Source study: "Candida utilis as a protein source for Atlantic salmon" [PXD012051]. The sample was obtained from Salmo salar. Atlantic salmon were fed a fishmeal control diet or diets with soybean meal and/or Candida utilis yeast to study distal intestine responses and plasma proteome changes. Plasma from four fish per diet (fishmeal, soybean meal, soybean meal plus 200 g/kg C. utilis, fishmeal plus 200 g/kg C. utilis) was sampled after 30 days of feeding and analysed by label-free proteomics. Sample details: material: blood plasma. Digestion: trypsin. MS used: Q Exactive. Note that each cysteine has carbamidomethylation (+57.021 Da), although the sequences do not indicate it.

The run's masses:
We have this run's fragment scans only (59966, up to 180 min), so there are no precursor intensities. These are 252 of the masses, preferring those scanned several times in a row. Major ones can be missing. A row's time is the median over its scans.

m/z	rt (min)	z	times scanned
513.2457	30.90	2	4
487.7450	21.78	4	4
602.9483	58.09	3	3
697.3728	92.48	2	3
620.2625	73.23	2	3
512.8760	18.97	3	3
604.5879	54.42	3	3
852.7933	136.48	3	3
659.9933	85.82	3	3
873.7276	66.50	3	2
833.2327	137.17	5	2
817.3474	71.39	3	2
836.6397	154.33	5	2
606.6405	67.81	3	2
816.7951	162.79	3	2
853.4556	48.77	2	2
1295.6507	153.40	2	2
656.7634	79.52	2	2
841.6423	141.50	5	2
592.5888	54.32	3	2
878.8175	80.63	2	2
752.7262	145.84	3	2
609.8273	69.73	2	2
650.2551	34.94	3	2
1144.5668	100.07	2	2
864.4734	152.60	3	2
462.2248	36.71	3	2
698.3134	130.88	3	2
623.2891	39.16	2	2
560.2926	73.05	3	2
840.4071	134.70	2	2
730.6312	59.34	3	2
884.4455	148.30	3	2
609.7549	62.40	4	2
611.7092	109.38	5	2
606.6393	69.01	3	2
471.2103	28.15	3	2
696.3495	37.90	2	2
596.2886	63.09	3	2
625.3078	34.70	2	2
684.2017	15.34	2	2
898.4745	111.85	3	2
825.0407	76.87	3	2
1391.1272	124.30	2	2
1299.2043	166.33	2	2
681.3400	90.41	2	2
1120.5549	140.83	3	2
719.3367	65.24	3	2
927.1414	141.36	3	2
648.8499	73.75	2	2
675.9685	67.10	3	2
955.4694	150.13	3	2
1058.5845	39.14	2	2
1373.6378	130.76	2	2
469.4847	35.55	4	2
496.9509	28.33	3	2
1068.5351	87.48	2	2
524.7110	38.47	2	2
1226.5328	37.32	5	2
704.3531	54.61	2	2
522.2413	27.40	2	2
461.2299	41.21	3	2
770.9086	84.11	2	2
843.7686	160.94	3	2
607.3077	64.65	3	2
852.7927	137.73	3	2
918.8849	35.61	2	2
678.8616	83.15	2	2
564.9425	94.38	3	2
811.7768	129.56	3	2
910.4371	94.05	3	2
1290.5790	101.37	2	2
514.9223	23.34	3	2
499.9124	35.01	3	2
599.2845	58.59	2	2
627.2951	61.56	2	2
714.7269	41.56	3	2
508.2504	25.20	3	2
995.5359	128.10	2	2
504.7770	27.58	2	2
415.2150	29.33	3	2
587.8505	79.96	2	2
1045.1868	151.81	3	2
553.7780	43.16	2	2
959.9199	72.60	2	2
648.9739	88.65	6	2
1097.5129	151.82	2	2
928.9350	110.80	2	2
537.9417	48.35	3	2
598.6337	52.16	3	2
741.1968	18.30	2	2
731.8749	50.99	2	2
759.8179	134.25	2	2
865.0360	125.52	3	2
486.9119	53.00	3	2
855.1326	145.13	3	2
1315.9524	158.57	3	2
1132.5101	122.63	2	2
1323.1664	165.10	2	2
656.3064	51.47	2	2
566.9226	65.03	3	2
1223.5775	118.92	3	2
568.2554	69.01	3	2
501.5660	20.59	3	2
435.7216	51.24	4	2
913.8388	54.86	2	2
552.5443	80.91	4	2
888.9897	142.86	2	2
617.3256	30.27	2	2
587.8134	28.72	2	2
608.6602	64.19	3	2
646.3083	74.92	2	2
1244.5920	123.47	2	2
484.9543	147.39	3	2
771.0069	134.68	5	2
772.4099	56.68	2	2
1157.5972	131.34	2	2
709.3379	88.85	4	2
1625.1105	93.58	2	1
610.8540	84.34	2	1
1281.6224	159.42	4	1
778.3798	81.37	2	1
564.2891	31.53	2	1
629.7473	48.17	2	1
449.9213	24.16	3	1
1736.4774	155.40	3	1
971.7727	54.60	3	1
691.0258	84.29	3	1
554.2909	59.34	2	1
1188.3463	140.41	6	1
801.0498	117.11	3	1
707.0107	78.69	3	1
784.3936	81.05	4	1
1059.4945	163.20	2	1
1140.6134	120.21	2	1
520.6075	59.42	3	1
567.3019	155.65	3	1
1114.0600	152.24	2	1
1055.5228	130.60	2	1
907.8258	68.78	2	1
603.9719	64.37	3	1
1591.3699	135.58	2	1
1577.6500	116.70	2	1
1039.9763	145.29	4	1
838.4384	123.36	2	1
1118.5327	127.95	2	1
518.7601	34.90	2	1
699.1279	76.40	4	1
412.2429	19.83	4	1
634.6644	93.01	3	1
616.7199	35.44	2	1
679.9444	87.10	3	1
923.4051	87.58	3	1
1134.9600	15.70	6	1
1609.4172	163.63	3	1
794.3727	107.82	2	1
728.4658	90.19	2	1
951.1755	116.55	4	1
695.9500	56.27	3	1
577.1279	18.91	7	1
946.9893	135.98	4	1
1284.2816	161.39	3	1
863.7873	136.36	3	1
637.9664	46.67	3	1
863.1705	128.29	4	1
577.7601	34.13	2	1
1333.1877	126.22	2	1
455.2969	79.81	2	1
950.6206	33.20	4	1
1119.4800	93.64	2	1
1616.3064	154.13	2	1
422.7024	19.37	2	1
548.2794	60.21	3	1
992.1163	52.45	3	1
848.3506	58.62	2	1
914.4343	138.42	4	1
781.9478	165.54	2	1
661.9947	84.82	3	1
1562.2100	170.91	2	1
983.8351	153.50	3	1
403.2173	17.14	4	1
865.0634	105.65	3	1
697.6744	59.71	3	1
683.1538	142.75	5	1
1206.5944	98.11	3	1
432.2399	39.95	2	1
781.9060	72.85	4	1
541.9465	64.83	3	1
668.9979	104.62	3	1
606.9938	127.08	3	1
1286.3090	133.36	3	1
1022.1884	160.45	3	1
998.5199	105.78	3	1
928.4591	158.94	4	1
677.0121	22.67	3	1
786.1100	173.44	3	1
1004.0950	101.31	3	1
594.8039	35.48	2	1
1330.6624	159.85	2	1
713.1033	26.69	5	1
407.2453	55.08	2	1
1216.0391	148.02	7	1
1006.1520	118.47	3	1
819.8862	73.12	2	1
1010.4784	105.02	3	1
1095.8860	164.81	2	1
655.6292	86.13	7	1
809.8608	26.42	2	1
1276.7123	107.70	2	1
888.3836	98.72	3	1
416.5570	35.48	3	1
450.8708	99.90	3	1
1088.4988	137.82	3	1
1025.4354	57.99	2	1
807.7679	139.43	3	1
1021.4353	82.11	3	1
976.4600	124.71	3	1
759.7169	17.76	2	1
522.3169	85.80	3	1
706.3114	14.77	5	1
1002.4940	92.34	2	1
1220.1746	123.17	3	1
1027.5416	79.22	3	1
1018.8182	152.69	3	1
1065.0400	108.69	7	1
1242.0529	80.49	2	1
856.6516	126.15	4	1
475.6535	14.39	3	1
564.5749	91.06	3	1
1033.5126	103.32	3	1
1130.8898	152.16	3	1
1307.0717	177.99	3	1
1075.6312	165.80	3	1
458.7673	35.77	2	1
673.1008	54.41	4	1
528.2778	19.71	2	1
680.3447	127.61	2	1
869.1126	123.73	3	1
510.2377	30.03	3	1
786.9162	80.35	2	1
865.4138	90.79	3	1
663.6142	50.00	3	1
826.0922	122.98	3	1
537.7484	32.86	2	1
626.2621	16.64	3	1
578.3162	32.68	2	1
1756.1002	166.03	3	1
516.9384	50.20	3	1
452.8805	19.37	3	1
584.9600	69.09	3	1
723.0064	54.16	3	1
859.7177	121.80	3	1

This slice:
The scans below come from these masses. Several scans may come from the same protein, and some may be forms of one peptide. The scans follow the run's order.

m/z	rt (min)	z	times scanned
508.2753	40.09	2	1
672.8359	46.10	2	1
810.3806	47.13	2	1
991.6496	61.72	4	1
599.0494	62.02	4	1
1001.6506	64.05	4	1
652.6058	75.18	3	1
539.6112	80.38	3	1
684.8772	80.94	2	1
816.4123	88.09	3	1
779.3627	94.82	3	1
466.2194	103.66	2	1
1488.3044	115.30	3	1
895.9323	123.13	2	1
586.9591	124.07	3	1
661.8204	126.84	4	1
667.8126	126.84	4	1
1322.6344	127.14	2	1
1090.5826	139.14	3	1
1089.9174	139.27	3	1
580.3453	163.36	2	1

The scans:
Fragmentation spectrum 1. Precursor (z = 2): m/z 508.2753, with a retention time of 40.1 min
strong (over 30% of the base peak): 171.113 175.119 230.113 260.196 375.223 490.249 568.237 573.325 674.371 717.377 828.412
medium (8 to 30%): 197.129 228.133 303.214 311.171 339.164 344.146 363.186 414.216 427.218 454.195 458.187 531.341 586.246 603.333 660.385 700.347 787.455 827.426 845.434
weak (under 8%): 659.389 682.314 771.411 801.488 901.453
Peak assignments:
260.20: y2
375.22: y3
490.25: y4
603.33: y5
717.38: y6
845.43: y7
171.11: b2
700.35: y6-NH3
827.43: y7-H2O
828.41: y7-NH3
414.22: y7-H2O^2+
228.13: internal VQ
344.15: internal LDD
458.19: internal NLDD
Rank 1: AVQNLDDIK, 99%

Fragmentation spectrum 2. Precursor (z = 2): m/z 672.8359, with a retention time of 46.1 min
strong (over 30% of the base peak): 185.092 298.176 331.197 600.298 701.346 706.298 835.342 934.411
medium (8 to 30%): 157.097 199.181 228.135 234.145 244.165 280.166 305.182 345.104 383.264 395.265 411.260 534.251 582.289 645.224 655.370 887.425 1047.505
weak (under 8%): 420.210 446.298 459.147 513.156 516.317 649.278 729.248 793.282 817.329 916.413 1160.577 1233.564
Peak assignments:
234.15: y2
305.18: y3
420.21: y4
534.25: y5
649.28: y6
706.30: y7
835.34: y8
934.41: y9
1160.58: y11
185.09: b2
298.18: b3
411.26: b4
817.33: y8-H2O
280.17: b3-H2O
157.10: a2
383.26: a4
345.10: internal DND
Rank 1: SPLLVEGDNDASK, 99%

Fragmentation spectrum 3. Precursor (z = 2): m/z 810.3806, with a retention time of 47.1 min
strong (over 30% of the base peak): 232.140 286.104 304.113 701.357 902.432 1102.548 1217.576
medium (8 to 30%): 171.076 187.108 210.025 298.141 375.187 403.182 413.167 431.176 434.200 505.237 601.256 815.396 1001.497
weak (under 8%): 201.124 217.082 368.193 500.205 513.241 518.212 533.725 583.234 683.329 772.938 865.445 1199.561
Peak assignments:
232.14: y2
434.20: y4
505.24: y5
701.36: y7
815.40: y8
902.43: y9
1001.50: y10
1102.55: y11
1217.58: y12
304.11: b3
403.18: b4
518.21: b5
1199.56: y12-H2O
171.08: b2-H2O
286.10: b3-H2O
375.19: a4
187.11: internal VS
201.12: internal TV
217.08: internal TD
431.18: internal TDVD
Rank 1: STDVDTVSNPVASDGR, 99%

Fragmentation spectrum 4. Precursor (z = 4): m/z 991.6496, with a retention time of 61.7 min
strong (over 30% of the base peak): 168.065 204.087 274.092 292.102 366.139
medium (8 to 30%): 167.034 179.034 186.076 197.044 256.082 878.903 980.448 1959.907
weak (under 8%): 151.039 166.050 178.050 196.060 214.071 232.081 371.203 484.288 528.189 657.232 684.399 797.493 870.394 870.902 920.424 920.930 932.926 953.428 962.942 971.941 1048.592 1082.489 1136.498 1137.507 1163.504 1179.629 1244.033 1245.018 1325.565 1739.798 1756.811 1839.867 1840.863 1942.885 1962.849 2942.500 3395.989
Peak assignments:
371.20: y3
484.29: y4
684.40: y6
797.49: y7
1048.59: y10
1179.63: y11
168.07: ox HexNAc-2H2O
186.08: ox HexNAc-H2O
204.09: ox HexNAc
274.09: ox NeuAc-H2O
292.10: ox NeuAc
366.14: ox HexHexNAc
528.19: ox Hex2HexNAc
657.23: ox HexHexNAcNeuAc
878.90: Y0^2+
980.45: Y1^2+
1244.03: Y4^2+
1756.81: Y0
1959.91: Y1
Rank 1: DN[Glycan:HexNAc4Hex5NeuAc2]CTSMGGHLSILHSK selected as M+2, 90%

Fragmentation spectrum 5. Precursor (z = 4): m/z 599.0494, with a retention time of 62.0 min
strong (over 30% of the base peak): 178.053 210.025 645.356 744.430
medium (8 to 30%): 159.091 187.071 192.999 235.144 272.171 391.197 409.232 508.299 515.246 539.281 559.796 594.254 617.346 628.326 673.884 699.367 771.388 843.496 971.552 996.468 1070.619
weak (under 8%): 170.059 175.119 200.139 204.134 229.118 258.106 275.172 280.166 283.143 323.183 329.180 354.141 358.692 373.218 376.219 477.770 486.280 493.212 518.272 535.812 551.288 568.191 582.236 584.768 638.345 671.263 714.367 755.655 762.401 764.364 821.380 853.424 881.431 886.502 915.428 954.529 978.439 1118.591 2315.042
Peak assignments:
175.12: y1
272.17: y2
409.23: y3
508.30: y4
645.36: y5
323.18: y5^2+
744.43: y6
843.50: y7
971.55: y8
486.28: y8^2+
1070.62: y9
535.81: y9^2+
617.35: y10^2+
673.88: y11^2+
628.33: y5-NH3
954.53: y8-NH3
477.77: y8-NH3^2+
283.14: b3-H2O
671.26: b7-H2O
391.20: internal YVQ
Rank 1: QTASEDGEQTLYVQVVHVHPR, 99%

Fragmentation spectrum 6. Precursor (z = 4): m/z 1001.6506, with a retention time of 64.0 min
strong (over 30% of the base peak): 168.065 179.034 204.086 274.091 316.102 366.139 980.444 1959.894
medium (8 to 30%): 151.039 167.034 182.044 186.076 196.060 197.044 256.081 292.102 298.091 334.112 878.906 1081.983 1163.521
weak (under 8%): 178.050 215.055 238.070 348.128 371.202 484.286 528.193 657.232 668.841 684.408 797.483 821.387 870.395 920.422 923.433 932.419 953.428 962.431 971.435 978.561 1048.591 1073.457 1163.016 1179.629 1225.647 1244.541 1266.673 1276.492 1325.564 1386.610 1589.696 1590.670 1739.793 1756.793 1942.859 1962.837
Peak assignments:
371.20: y3
484.29: y4
684.41: y6
797.48: y7
1048.59: y10
1179.63: y11
1266.67: y12
821.39: y15^2+
1386.61: b13
168.07: ox HexNAc-2H2O
186.08: ox HexNAc-H2O
204.09: ox HexNAc
274.09: ox NeuAc-H2O
292.10: ox NeuAc
366.14: ox HexHexNAc
528.19: ox Hex2HexNAc
657.23: ox HexHexNAcNeuAc
878.91: Y0^2+
980.44: Y1^2+
1081.98: Y2^2+
1163.02: Y3^2+
1756.79: Y0
1959.89: Y1
1163.52: Y3^2+ M+1
Rank 1: DNCTSMGGHLSILHSK plus an N-glycan near 2246 Da; its composition is open, taking the precursor as the M+1 isotope peak, 90%

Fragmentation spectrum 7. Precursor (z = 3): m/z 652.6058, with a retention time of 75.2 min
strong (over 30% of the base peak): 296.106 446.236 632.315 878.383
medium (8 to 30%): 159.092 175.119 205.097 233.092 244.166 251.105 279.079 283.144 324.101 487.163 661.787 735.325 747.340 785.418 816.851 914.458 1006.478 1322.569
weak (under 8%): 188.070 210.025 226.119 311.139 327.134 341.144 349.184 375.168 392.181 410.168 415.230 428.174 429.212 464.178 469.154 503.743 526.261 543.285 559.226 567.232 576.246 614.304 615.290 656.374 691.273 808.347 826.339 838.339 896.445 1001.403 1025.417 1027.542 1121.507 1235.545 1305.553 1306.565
Peak assignments:
175.12: y1
349.18: y3
446.24: y4
632.32: y5
747.34: y6
878.38: y7
1006.48: y8
503.74: y8^2+
1121.51: y9
1235.55: y10
1322.57: y11
661.79: y11^2+
735.33: y12^2+
816.85: y13^2+
324.10: b2
487.16: b3
429.21: y4-NH3
614.30: y5-H2O
615.29: y5-NH3
1305.55: y11-NH3
808.35: y13-NH3^2+
469.15: b3-H2O
296.11: a2
283.14: internal YF-CO
311.14: internal YF
327.13: internal YY
375.17: internal DKM
464.18: internal FSND
159.09: W immonium
1306.57: y11-NH3 M+1
Rank 1: CYYFSNDKMDWPSSR, 99%

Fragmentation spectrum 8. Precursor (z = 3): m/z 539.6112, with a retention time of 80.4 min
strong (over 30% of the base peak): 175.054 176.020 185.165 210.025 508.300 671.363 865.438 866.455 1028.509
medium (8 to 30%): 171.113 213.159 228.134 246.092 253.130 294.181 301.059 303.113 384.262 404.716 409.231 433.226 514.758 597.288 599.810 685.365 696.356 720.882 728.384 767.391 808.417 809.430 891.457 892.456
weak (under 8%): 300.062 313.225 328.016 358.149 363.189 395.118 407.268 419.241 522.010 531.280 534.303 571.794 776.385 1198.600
Peak assignments: none made
Rank 1: unknown

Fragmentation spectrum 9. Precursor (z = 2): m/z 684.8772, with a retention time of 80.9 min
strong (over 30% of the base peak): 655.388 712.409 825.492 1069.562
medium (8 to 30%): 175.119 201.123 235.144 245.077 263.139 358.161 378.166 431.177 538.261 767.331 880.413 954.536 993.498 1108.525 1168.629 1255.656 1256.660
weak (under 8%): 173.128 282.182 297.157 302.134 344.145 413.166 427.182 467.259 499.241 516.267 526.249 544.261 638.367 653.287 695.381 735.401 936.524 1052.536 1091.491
Peak assignments:
175.12: y1
655.39: y6
712.41: y7
825.49: y8
954.54: y9
1069.56: y10
1168.63: y11
1255.66: y12
201.12: b2
544.26: b5
638.37: y6-NH3
695.38: y7-NH3
936.52: y9-H2O
1052.54: y10-NH3
282.18: b3-H2O
526.25: b5-H2O
173.13: a2
516.27: a5
245.08: internal DE
297.16: internal PQA
302.13: internal SVD
344.15: internal VDE
358.16: internal DEI
431.18: internal SVDE
1256.66: y12 M+1
Rank 1: ISVDEIGPQALAR, 99%
Looks chimeric with: YVDILNDYAER (2+, m/z 685.83): b2 263.14, b3 378.17, y4 538.26, y5 653.29, y6 767.33, y7 880.41, y8 993.50, y9 1108.53

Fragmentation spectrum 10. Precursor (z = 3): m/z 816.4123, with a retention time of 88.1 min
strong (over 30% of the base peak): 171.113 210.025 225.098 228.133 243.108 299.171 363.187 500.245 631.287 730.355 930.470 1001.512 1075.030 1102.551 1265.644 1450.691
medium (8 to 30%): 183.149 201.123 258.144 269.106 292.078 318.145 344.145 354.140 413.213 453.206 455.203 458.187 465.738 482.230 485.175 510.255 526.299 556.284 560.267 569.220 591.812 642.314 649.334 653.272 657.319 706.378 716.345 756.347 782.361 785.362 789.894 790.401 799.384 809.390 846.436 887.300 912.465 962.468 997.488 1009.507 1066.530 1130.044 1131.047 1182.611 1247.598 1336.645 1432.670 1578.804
Peak assignments:
363.19: y3
500.25: y4
631.29: y5
730.36: y6
930.47: y8
465.74: y8^2+
1001.51: y9
1102.55: y10
1336.65: y12
1450.69: y13
1578.80: y14
789.89: y14^2+
846.44: y15^2+
1075.03: y19^2+
171.11: b2
299.17: b3
413.21: b4
526.30: b5
756.35: b7
556.28: b10^2+
1182.61: b11
591.81: b11^2+
258.14: y2-H2O
482.23: y4-H2O
799.38: y7-H2O
912.47: y8-H2O
1247.60: y11-H2O
1432.67: y13-H2O
1009.51: y18-NH3^2+
1066.53: y19-NH3^2+
1130.04: y20-H2O^2+
201.12: internal LS
225.10: internal HS
228.13: internal VQ
243.11: internal QN
269.11: internal MH
318.15: internal SVM
344.15: internal LDD
354.14: internal HSE
455.20: internal SVMH
458.19: internal NLDD
790.40: y14^2+ M+1
Rank 1: AVQNLDDIKNAYTALSVMHSEK, 99%

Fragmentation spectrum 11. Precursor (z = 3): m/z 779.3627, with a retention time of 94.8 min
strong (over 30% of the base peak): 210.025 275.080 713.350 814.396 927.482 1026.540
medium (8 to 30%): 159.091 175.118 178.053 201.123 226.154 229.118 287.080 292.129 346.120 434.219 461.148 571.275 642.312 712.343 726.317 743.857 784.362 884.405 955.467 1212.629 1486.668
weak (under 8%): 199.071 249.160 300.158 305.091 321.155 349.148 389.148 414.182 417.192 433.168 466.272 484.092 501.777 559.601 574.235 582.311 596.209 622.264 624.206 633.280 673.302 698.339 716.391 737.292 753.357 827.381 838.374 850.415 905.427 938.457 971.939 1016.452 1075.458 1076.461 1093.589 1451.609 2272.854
Peak assignments: none made
Rank 1: no confident match

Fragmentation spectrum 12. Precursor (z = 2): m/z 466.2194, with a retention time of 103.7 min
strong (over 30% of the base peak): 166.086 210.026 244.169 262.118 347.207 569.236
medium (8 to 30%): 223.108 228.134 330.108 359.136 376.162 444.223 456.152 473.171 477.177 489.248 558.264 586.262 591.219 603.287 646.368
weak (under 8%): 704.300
Peak assignments:
166.09: y1
704.30: y5
228.13: b3
489.25: b5
603.29: b6
586.26: b6-NH3
262.12: internal GGF
376.16: internal FNN
Rank 1: IGGFNNYF, 98%

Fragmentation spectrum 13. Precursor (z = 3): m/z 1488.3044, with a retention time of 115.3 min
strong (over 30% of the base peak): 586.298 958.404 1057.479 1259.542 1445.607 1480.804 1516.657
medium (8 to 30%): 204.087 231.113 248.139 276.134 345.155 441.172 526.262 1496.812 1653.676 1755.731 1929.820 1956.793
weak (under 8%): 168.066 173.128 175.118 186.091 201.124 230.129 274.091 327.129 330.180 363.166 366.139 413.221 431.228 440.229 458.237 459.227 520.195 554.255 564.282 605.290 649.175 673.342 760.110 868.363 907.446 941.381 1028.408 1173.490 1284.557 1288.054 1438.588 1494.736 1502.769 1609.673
Peak assignments:
175.12: y1
586.30: y4
958.40: y7
1057.48: y8
1259.54: y10
1445.61: y11
1516.66: y12
1956.79: y16
1288.05: y21^2+
1438.59: y24^2+
1609.67: y28^2+
1929.82: y34^2+
276.13: b2
363.17: b3
605.29: b5
941.38: y7-NH3
345.16: b3-H2O
458.24: b4-H2O
459.23: b4-NH3
248.14: a2
173.13: internal SL-CO
201.12: internal SL
327.13: internal PDN
441.17: internal PDNN
554.26: internal PDNNI
Rank 1: QFSLEPDNNISGGVEGEDCVVMESN[Deamidated]THAWSDVPCDFTYR, 70%; else anything else, 30%

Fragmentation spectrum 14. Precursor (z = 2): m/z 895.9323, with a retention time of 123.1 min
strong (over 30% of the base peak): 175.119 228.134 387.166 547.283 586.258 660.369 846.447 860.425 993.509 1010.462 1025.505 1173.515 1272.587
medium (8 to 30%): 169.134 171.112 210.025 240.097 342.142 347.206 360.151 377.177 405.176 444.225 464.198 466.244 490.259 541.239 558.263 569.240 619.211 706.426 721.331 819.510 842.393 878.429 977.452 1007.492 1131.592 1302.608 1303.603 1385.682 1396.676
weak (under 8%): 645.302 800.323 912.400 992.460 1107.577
Peak assignments:
175.12: y1
377.18: y3
490.26: y4
547.28: y5
660.37: y6
878.43: y7
1025.51: y8
1302.61: y10
171.11: b2
228.13: b3
360.15: y3-NH3
860.43: y7-H2O
1007.49: y8-H2O
586.26: b6-NH3
1396.68: b12-H2O
1303.60: y10 M+1
Rank 1: IGGFNNYFW[Dioxidation]IGLSDR, 75%; else anything else, 25%

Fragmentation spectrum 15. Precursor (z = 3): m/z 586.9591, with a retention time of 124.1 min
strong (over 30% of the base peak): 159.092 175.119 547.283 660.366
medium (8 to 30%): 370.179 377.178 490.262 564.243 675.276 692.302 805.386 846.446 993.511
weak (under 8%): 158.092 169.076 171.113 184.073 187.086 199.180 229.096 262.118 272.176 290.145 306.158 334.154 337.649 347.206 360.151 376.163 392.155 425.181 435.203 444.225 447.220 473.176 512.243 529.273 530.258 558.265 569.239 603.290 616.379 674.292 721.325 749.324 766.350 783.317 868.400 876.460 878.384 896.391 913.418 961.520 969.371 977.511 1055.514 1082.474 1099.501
Peak assignments:
175.12: y1
290.15: y2
377.18: y3
490.26: y4
547.28: y5
660.37: y6
846.45: y7
993.51: y8
171.11: b2
603.29: b6
766.35: b7
913.42: b8
1099.50: b9
158.09: y1-NH3
360.15: y3-NH3
529.27: y5-H2O
530.26: y5-NH3
749.32: b7-NH3
896.39: b8-NH3
1082.47: b9-NH3
262.12: internal FN
306.16: internal FW-CO
334.15: internal FW
376.16: internal FNN
392.16: internal NNY
425.18: internal NYF
159.09: W immonium
Rank 1: IGGFNNYFWIGLSDR, 99%

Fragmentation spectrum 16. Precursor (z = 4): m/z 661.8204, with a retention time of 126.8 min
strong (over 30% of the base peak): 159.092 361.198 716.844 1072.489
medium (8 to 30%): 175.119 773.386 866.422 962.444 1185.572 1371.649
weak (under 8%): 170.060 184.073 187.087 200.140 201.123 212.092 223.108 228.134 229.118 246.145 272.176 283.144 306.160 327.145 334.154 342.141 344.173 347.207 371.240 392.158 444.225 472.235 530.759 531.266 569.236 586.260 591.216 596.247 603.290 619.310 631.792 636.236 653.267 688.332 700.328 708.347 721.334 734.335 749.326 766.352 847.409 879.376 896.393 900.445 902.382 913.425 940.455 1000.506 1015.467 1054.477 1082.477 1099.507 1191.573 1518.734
Relative to scan 15, the neutral mass is about 885.40 Da heavier. The peaks in common include scan 15's b6, b7, b8, b9 and y1.
Peak assignments:
175.12: y1
361.20: y2
530.76: y8^2+
631.79: y10^2+
688.33: y11^2+
716.84: y12^2+
773.39: y13^2+
866.42: y14^2+
228.13: b3
603.29: b6
766.35: b7
913.43: b8
1099.51: b9
344.17: y2-NH3
586.26: b6-NH3
749.33: b7-NH3
896.39: b8-NH3
1082.48: b9-NH3
200.14: a3
201.12: internal LS
306.16: internal FW-CO
334.15: internal FW
392.16: internal NNY
159.09: W immonium
Rank 1: IGGFNNYFWIGLSDRELEGDWR, 99%

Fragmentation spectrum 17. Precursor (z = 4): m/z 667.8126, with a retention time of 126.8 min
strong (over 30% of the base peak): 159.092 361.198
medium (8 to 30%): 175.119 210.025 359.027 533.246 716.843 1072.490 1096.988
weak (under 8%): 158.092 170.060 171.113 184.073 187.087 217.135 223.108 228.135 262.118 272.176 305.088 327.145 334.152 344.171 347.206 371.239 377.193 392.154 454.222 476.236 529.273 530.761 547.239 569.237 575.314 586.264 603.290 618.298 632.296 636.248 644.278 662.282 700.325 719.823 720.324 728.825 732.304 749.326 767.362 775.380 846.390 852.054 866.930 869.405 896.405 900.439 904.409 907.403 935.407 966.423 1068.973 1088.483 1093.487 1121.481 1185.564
Compared with scan 16, the neutral mass is about 23.97 Da heavier. Recurring here: that scan's b3, b6, y1, y2 and y8^2+. Moved by the same mass, divided by the ion's charge: that scan's y11^2+ to 700.33, y12^2+ to 728.83.
Peak assignments:
175.12: y1
361.20: y2
533.25: y4
662.28: y5
775.38: y6
904.41: y7
530.76: y8^2+
700.33: y11^2+
728.83: y12^2+
171.11: b2
228.14: b3
603.29: b6
1096.99: b19^2+
158.09: y1-NH3
344.17: y2-NH3
644.28: y5-H2O
719.82: y12-H2O^2+
720.32: y12-NH3^2+
869.41: y14-H2O^2+
586.26: b6-NH3
749.33: b7-NH3
896.41: b8-NH3
1088.48: b19-NH3^2+
262.12: internal FN
334.15: internal FW
392.15: internal NNY
159.09: W immonium
Rank 1: IGGFNNYFWIGLSDRELEGDWR plus an aluminium ion in place of three protons (+23.958 Da), site not determined, 90%

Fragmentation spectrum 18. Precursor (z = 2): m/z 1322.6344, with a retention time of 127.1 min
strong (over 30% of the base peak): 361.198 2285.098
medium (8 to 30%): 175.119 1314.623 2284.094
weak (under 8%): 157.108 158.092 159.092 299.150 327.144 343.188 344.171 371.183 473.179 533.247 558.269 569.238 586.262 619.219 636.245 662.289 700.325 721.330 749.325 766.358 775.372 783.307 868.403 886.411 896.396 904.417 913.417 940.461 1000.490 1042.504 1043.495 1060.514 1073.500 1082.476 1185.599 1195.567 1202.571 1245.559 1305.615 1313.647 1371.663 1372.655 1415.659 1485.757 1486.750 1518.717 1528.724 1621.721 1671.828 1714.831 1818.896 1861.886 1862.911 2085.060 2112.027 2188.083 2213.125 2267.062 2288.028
The same neutral mass as scan 16, at another charge and at about the same time. The peaks in common include scan 16's b7, b8, y1 and y2.
Peak assignments:
175.12: y1
361.20: y2
533.25: y4
662.29: y5
775.37: y6
904.42: y7
1060.51: y8
766.36: b7
913.42: b8
2112.03: b18
157.11: y1-H2O
158.09: y1-NH3
343.19: y2-H2O
344.17: y2-NH3
886.41: y7-H2O
1042.50: y8-H2O
1043.50: y8-NH3
1245.56: y10-NH3
1415.66: y12-NH3
1528.72: y13-NH3
1714.83: y14-NH3
1861.89: y15-NH3
586.26: b6-NH3
749.33: b7-NH3
896.40: b8-NH3
1082.48: b9-NH3
1195.57: b10-NH3
2267.06: b20-NH3
159.09: W immonium
Rank 1: IGGFNNYFWIGLSDRELEGDWR, 90%

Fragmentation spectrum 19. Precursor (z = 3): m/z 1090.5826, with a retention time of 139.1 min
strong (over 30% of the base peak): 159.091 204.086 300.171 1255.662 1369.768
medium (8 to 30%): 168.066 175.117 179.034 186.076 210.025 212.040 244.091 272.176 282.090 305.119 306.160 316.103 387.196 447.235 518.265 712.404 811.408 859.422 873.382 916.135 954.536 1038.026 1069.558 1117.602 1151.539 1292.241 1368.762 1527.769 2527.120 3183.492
Peak assignments:
175.12: y1
712.40: y7
954.54: y9
1069.56: y10
1255.66: y12
1368.76: y13
1527.77: b14
159.09: W immonium
1369.77: y13 M+1
Rank 1: VDWTDAERSAILGLWGKISVDEIGPQALAR selected as M+3, 60%; else anything else, 40%

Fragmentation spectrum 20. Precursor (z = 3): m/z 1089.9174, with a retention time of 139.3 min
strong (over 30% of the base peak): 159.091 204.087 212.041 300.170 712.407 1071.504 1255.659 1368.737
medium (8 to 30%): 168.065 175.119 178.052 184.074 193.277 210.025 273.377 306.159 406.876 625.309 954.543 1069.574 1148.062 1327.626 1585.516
Peak assignments:
175.12: y1
712.41: y7
954.54: y9
1069.57: y10
1255.66: y12
1368.74: y13
300.17: internal LW
159.09: W immonium
Rank 1: VDWTDAERSAILGLWGKISVDEIGPQALAR selected as M+1, 60%; else anything else, 40%

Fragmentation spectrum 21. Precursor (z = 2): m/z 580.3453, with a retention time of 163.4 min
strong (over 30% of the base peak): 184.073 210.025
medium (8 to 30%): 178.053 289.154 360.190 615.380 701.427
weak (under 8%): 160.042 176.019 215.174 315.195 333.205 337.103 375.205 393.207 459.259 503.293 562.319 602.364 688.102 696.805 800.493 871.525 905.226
Peak assignments:
503.29: y5
602.36: y6
701.43: y7
800.49: y8
871.53: y9
289.15: b2
360.19: b3
459.26: b4
Rank 1: [Formyl]-FLAVVVSALGR, 85%; else anything else, 15%

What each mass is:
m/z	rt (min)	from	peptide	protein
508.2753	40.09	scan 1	AVQNLDDIK	hbb (or a close relative)
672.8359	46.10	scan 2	SPLLVEGDNDASK	selenop2
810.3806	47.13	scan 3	STDVDTVSNPVASDGR	selenop2
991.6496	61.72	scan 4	DN[Glycan:HexNAc4Hex5NeuAc2]CTSMGGHLSILHSK selected as M+2	C type lectin receptor B isoform X1 (A0ABM3ERE1)
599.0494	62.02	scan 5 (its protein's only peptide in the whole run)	QTASEDGEQTLYVQVVHVHPR	proza (rests on one peptide)
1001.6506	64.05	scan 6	DNCTSMGGHLSILHSK plus an N-glycan near 2246 Da; its composition is open, taking the precursor as the M+1 isotope peak	C type lectin receptor B isoform X1 (A0ABM3ERE1)
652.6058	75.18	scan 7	CYYFSNDKMDWPSSR	C type lectin receptor B isoform X1 (A0ABM3ERE1)
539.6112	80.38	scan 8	no label	-
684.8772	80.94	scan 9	ISVDEIGPQALAR	hbb (or a close relative)
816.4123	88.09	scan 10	AVQNLDDIKNAYTALSVMHSEK	hbb (or a close relative)
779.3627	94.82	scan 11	no label	-
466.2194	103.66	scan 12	IGGFNNYF	C type lectin receptor B isoform X1 (A0ABM3ERE1)
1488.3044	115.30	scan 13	QFSLEPDNNISGGVEGEDCVVMESN[Deamidated]THAWSDVPCDFTYR (uncertain)	C type lectin receptor B isoform X1 (A0ABM3ERE1), if the peptide is right
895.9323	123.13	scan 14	IGGFNNYFW[Dioxidation]IGLSDR (uncertain)	C type lectin receptor B isoform X1 (A0ABM3ERE1), if the peptide is right
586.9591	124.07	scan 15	IGGFNNYFWIGLSDR	C type lectin receptor B isoform X1 (A0ABM3ERE1)
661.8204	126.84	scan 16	IGGFNNYFWIGLSDRELEGDWR	C type lectin receptor B isoform X1 (A0ABM3ERE1)
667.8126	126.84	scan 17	IGGFNNYFWIGLSDRELEGDWR plus an aluminium ion in place of three protons (+23.958 Da), site not determined	C type lectin receptor B isoform X1 (A0ABM3ERE1)
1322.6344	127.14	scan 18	IGGFNNYFWIGLSDRELEGDWR	C type lectin receptor B isoform X1 (A0ABM3ERE1)
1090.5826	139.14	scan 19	VDWTDAERSAILGLWGKISVDEIGPQALAR selected as M+3 (uncertain)	a variant or close relative of hbb, if the peptide is right
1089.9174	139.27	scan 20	VDWTDAERSAILGLWGKISVDEIGPQALAR selected as M+1 (uncertain)	a variant or close relative of hbb, if the peptide is right
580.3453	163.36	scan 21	[Formyl]-FLAVVVSALGR	hbb (or a close relative)

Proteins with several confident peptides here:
- Scans 1, 9, 10 and 21: 4 peptides of Hemoglobin subunit beta (hbb, Q91473). These scans cover residues 19-31, 75-96 and 135-145 of its 148 residues. Scans 19 and 20 may belong here too.
- Scans 2 and 3: 2 peptides of Selenoprotein Pb (selenop2, A0A1S3LYL7). These scans cover residues 21-33 and 224-239 of its 277 residues.
- Scans 4, 6, 7, 12, 15, 16, 17 and 18: 5 peptides of C type lectin receptor B isoform X1 (LOC100136447, A0ABM3ERE1). These scans cover residues 126-156 and 169-190 of its 255 residues. Scans 13 and 14 may belong here too.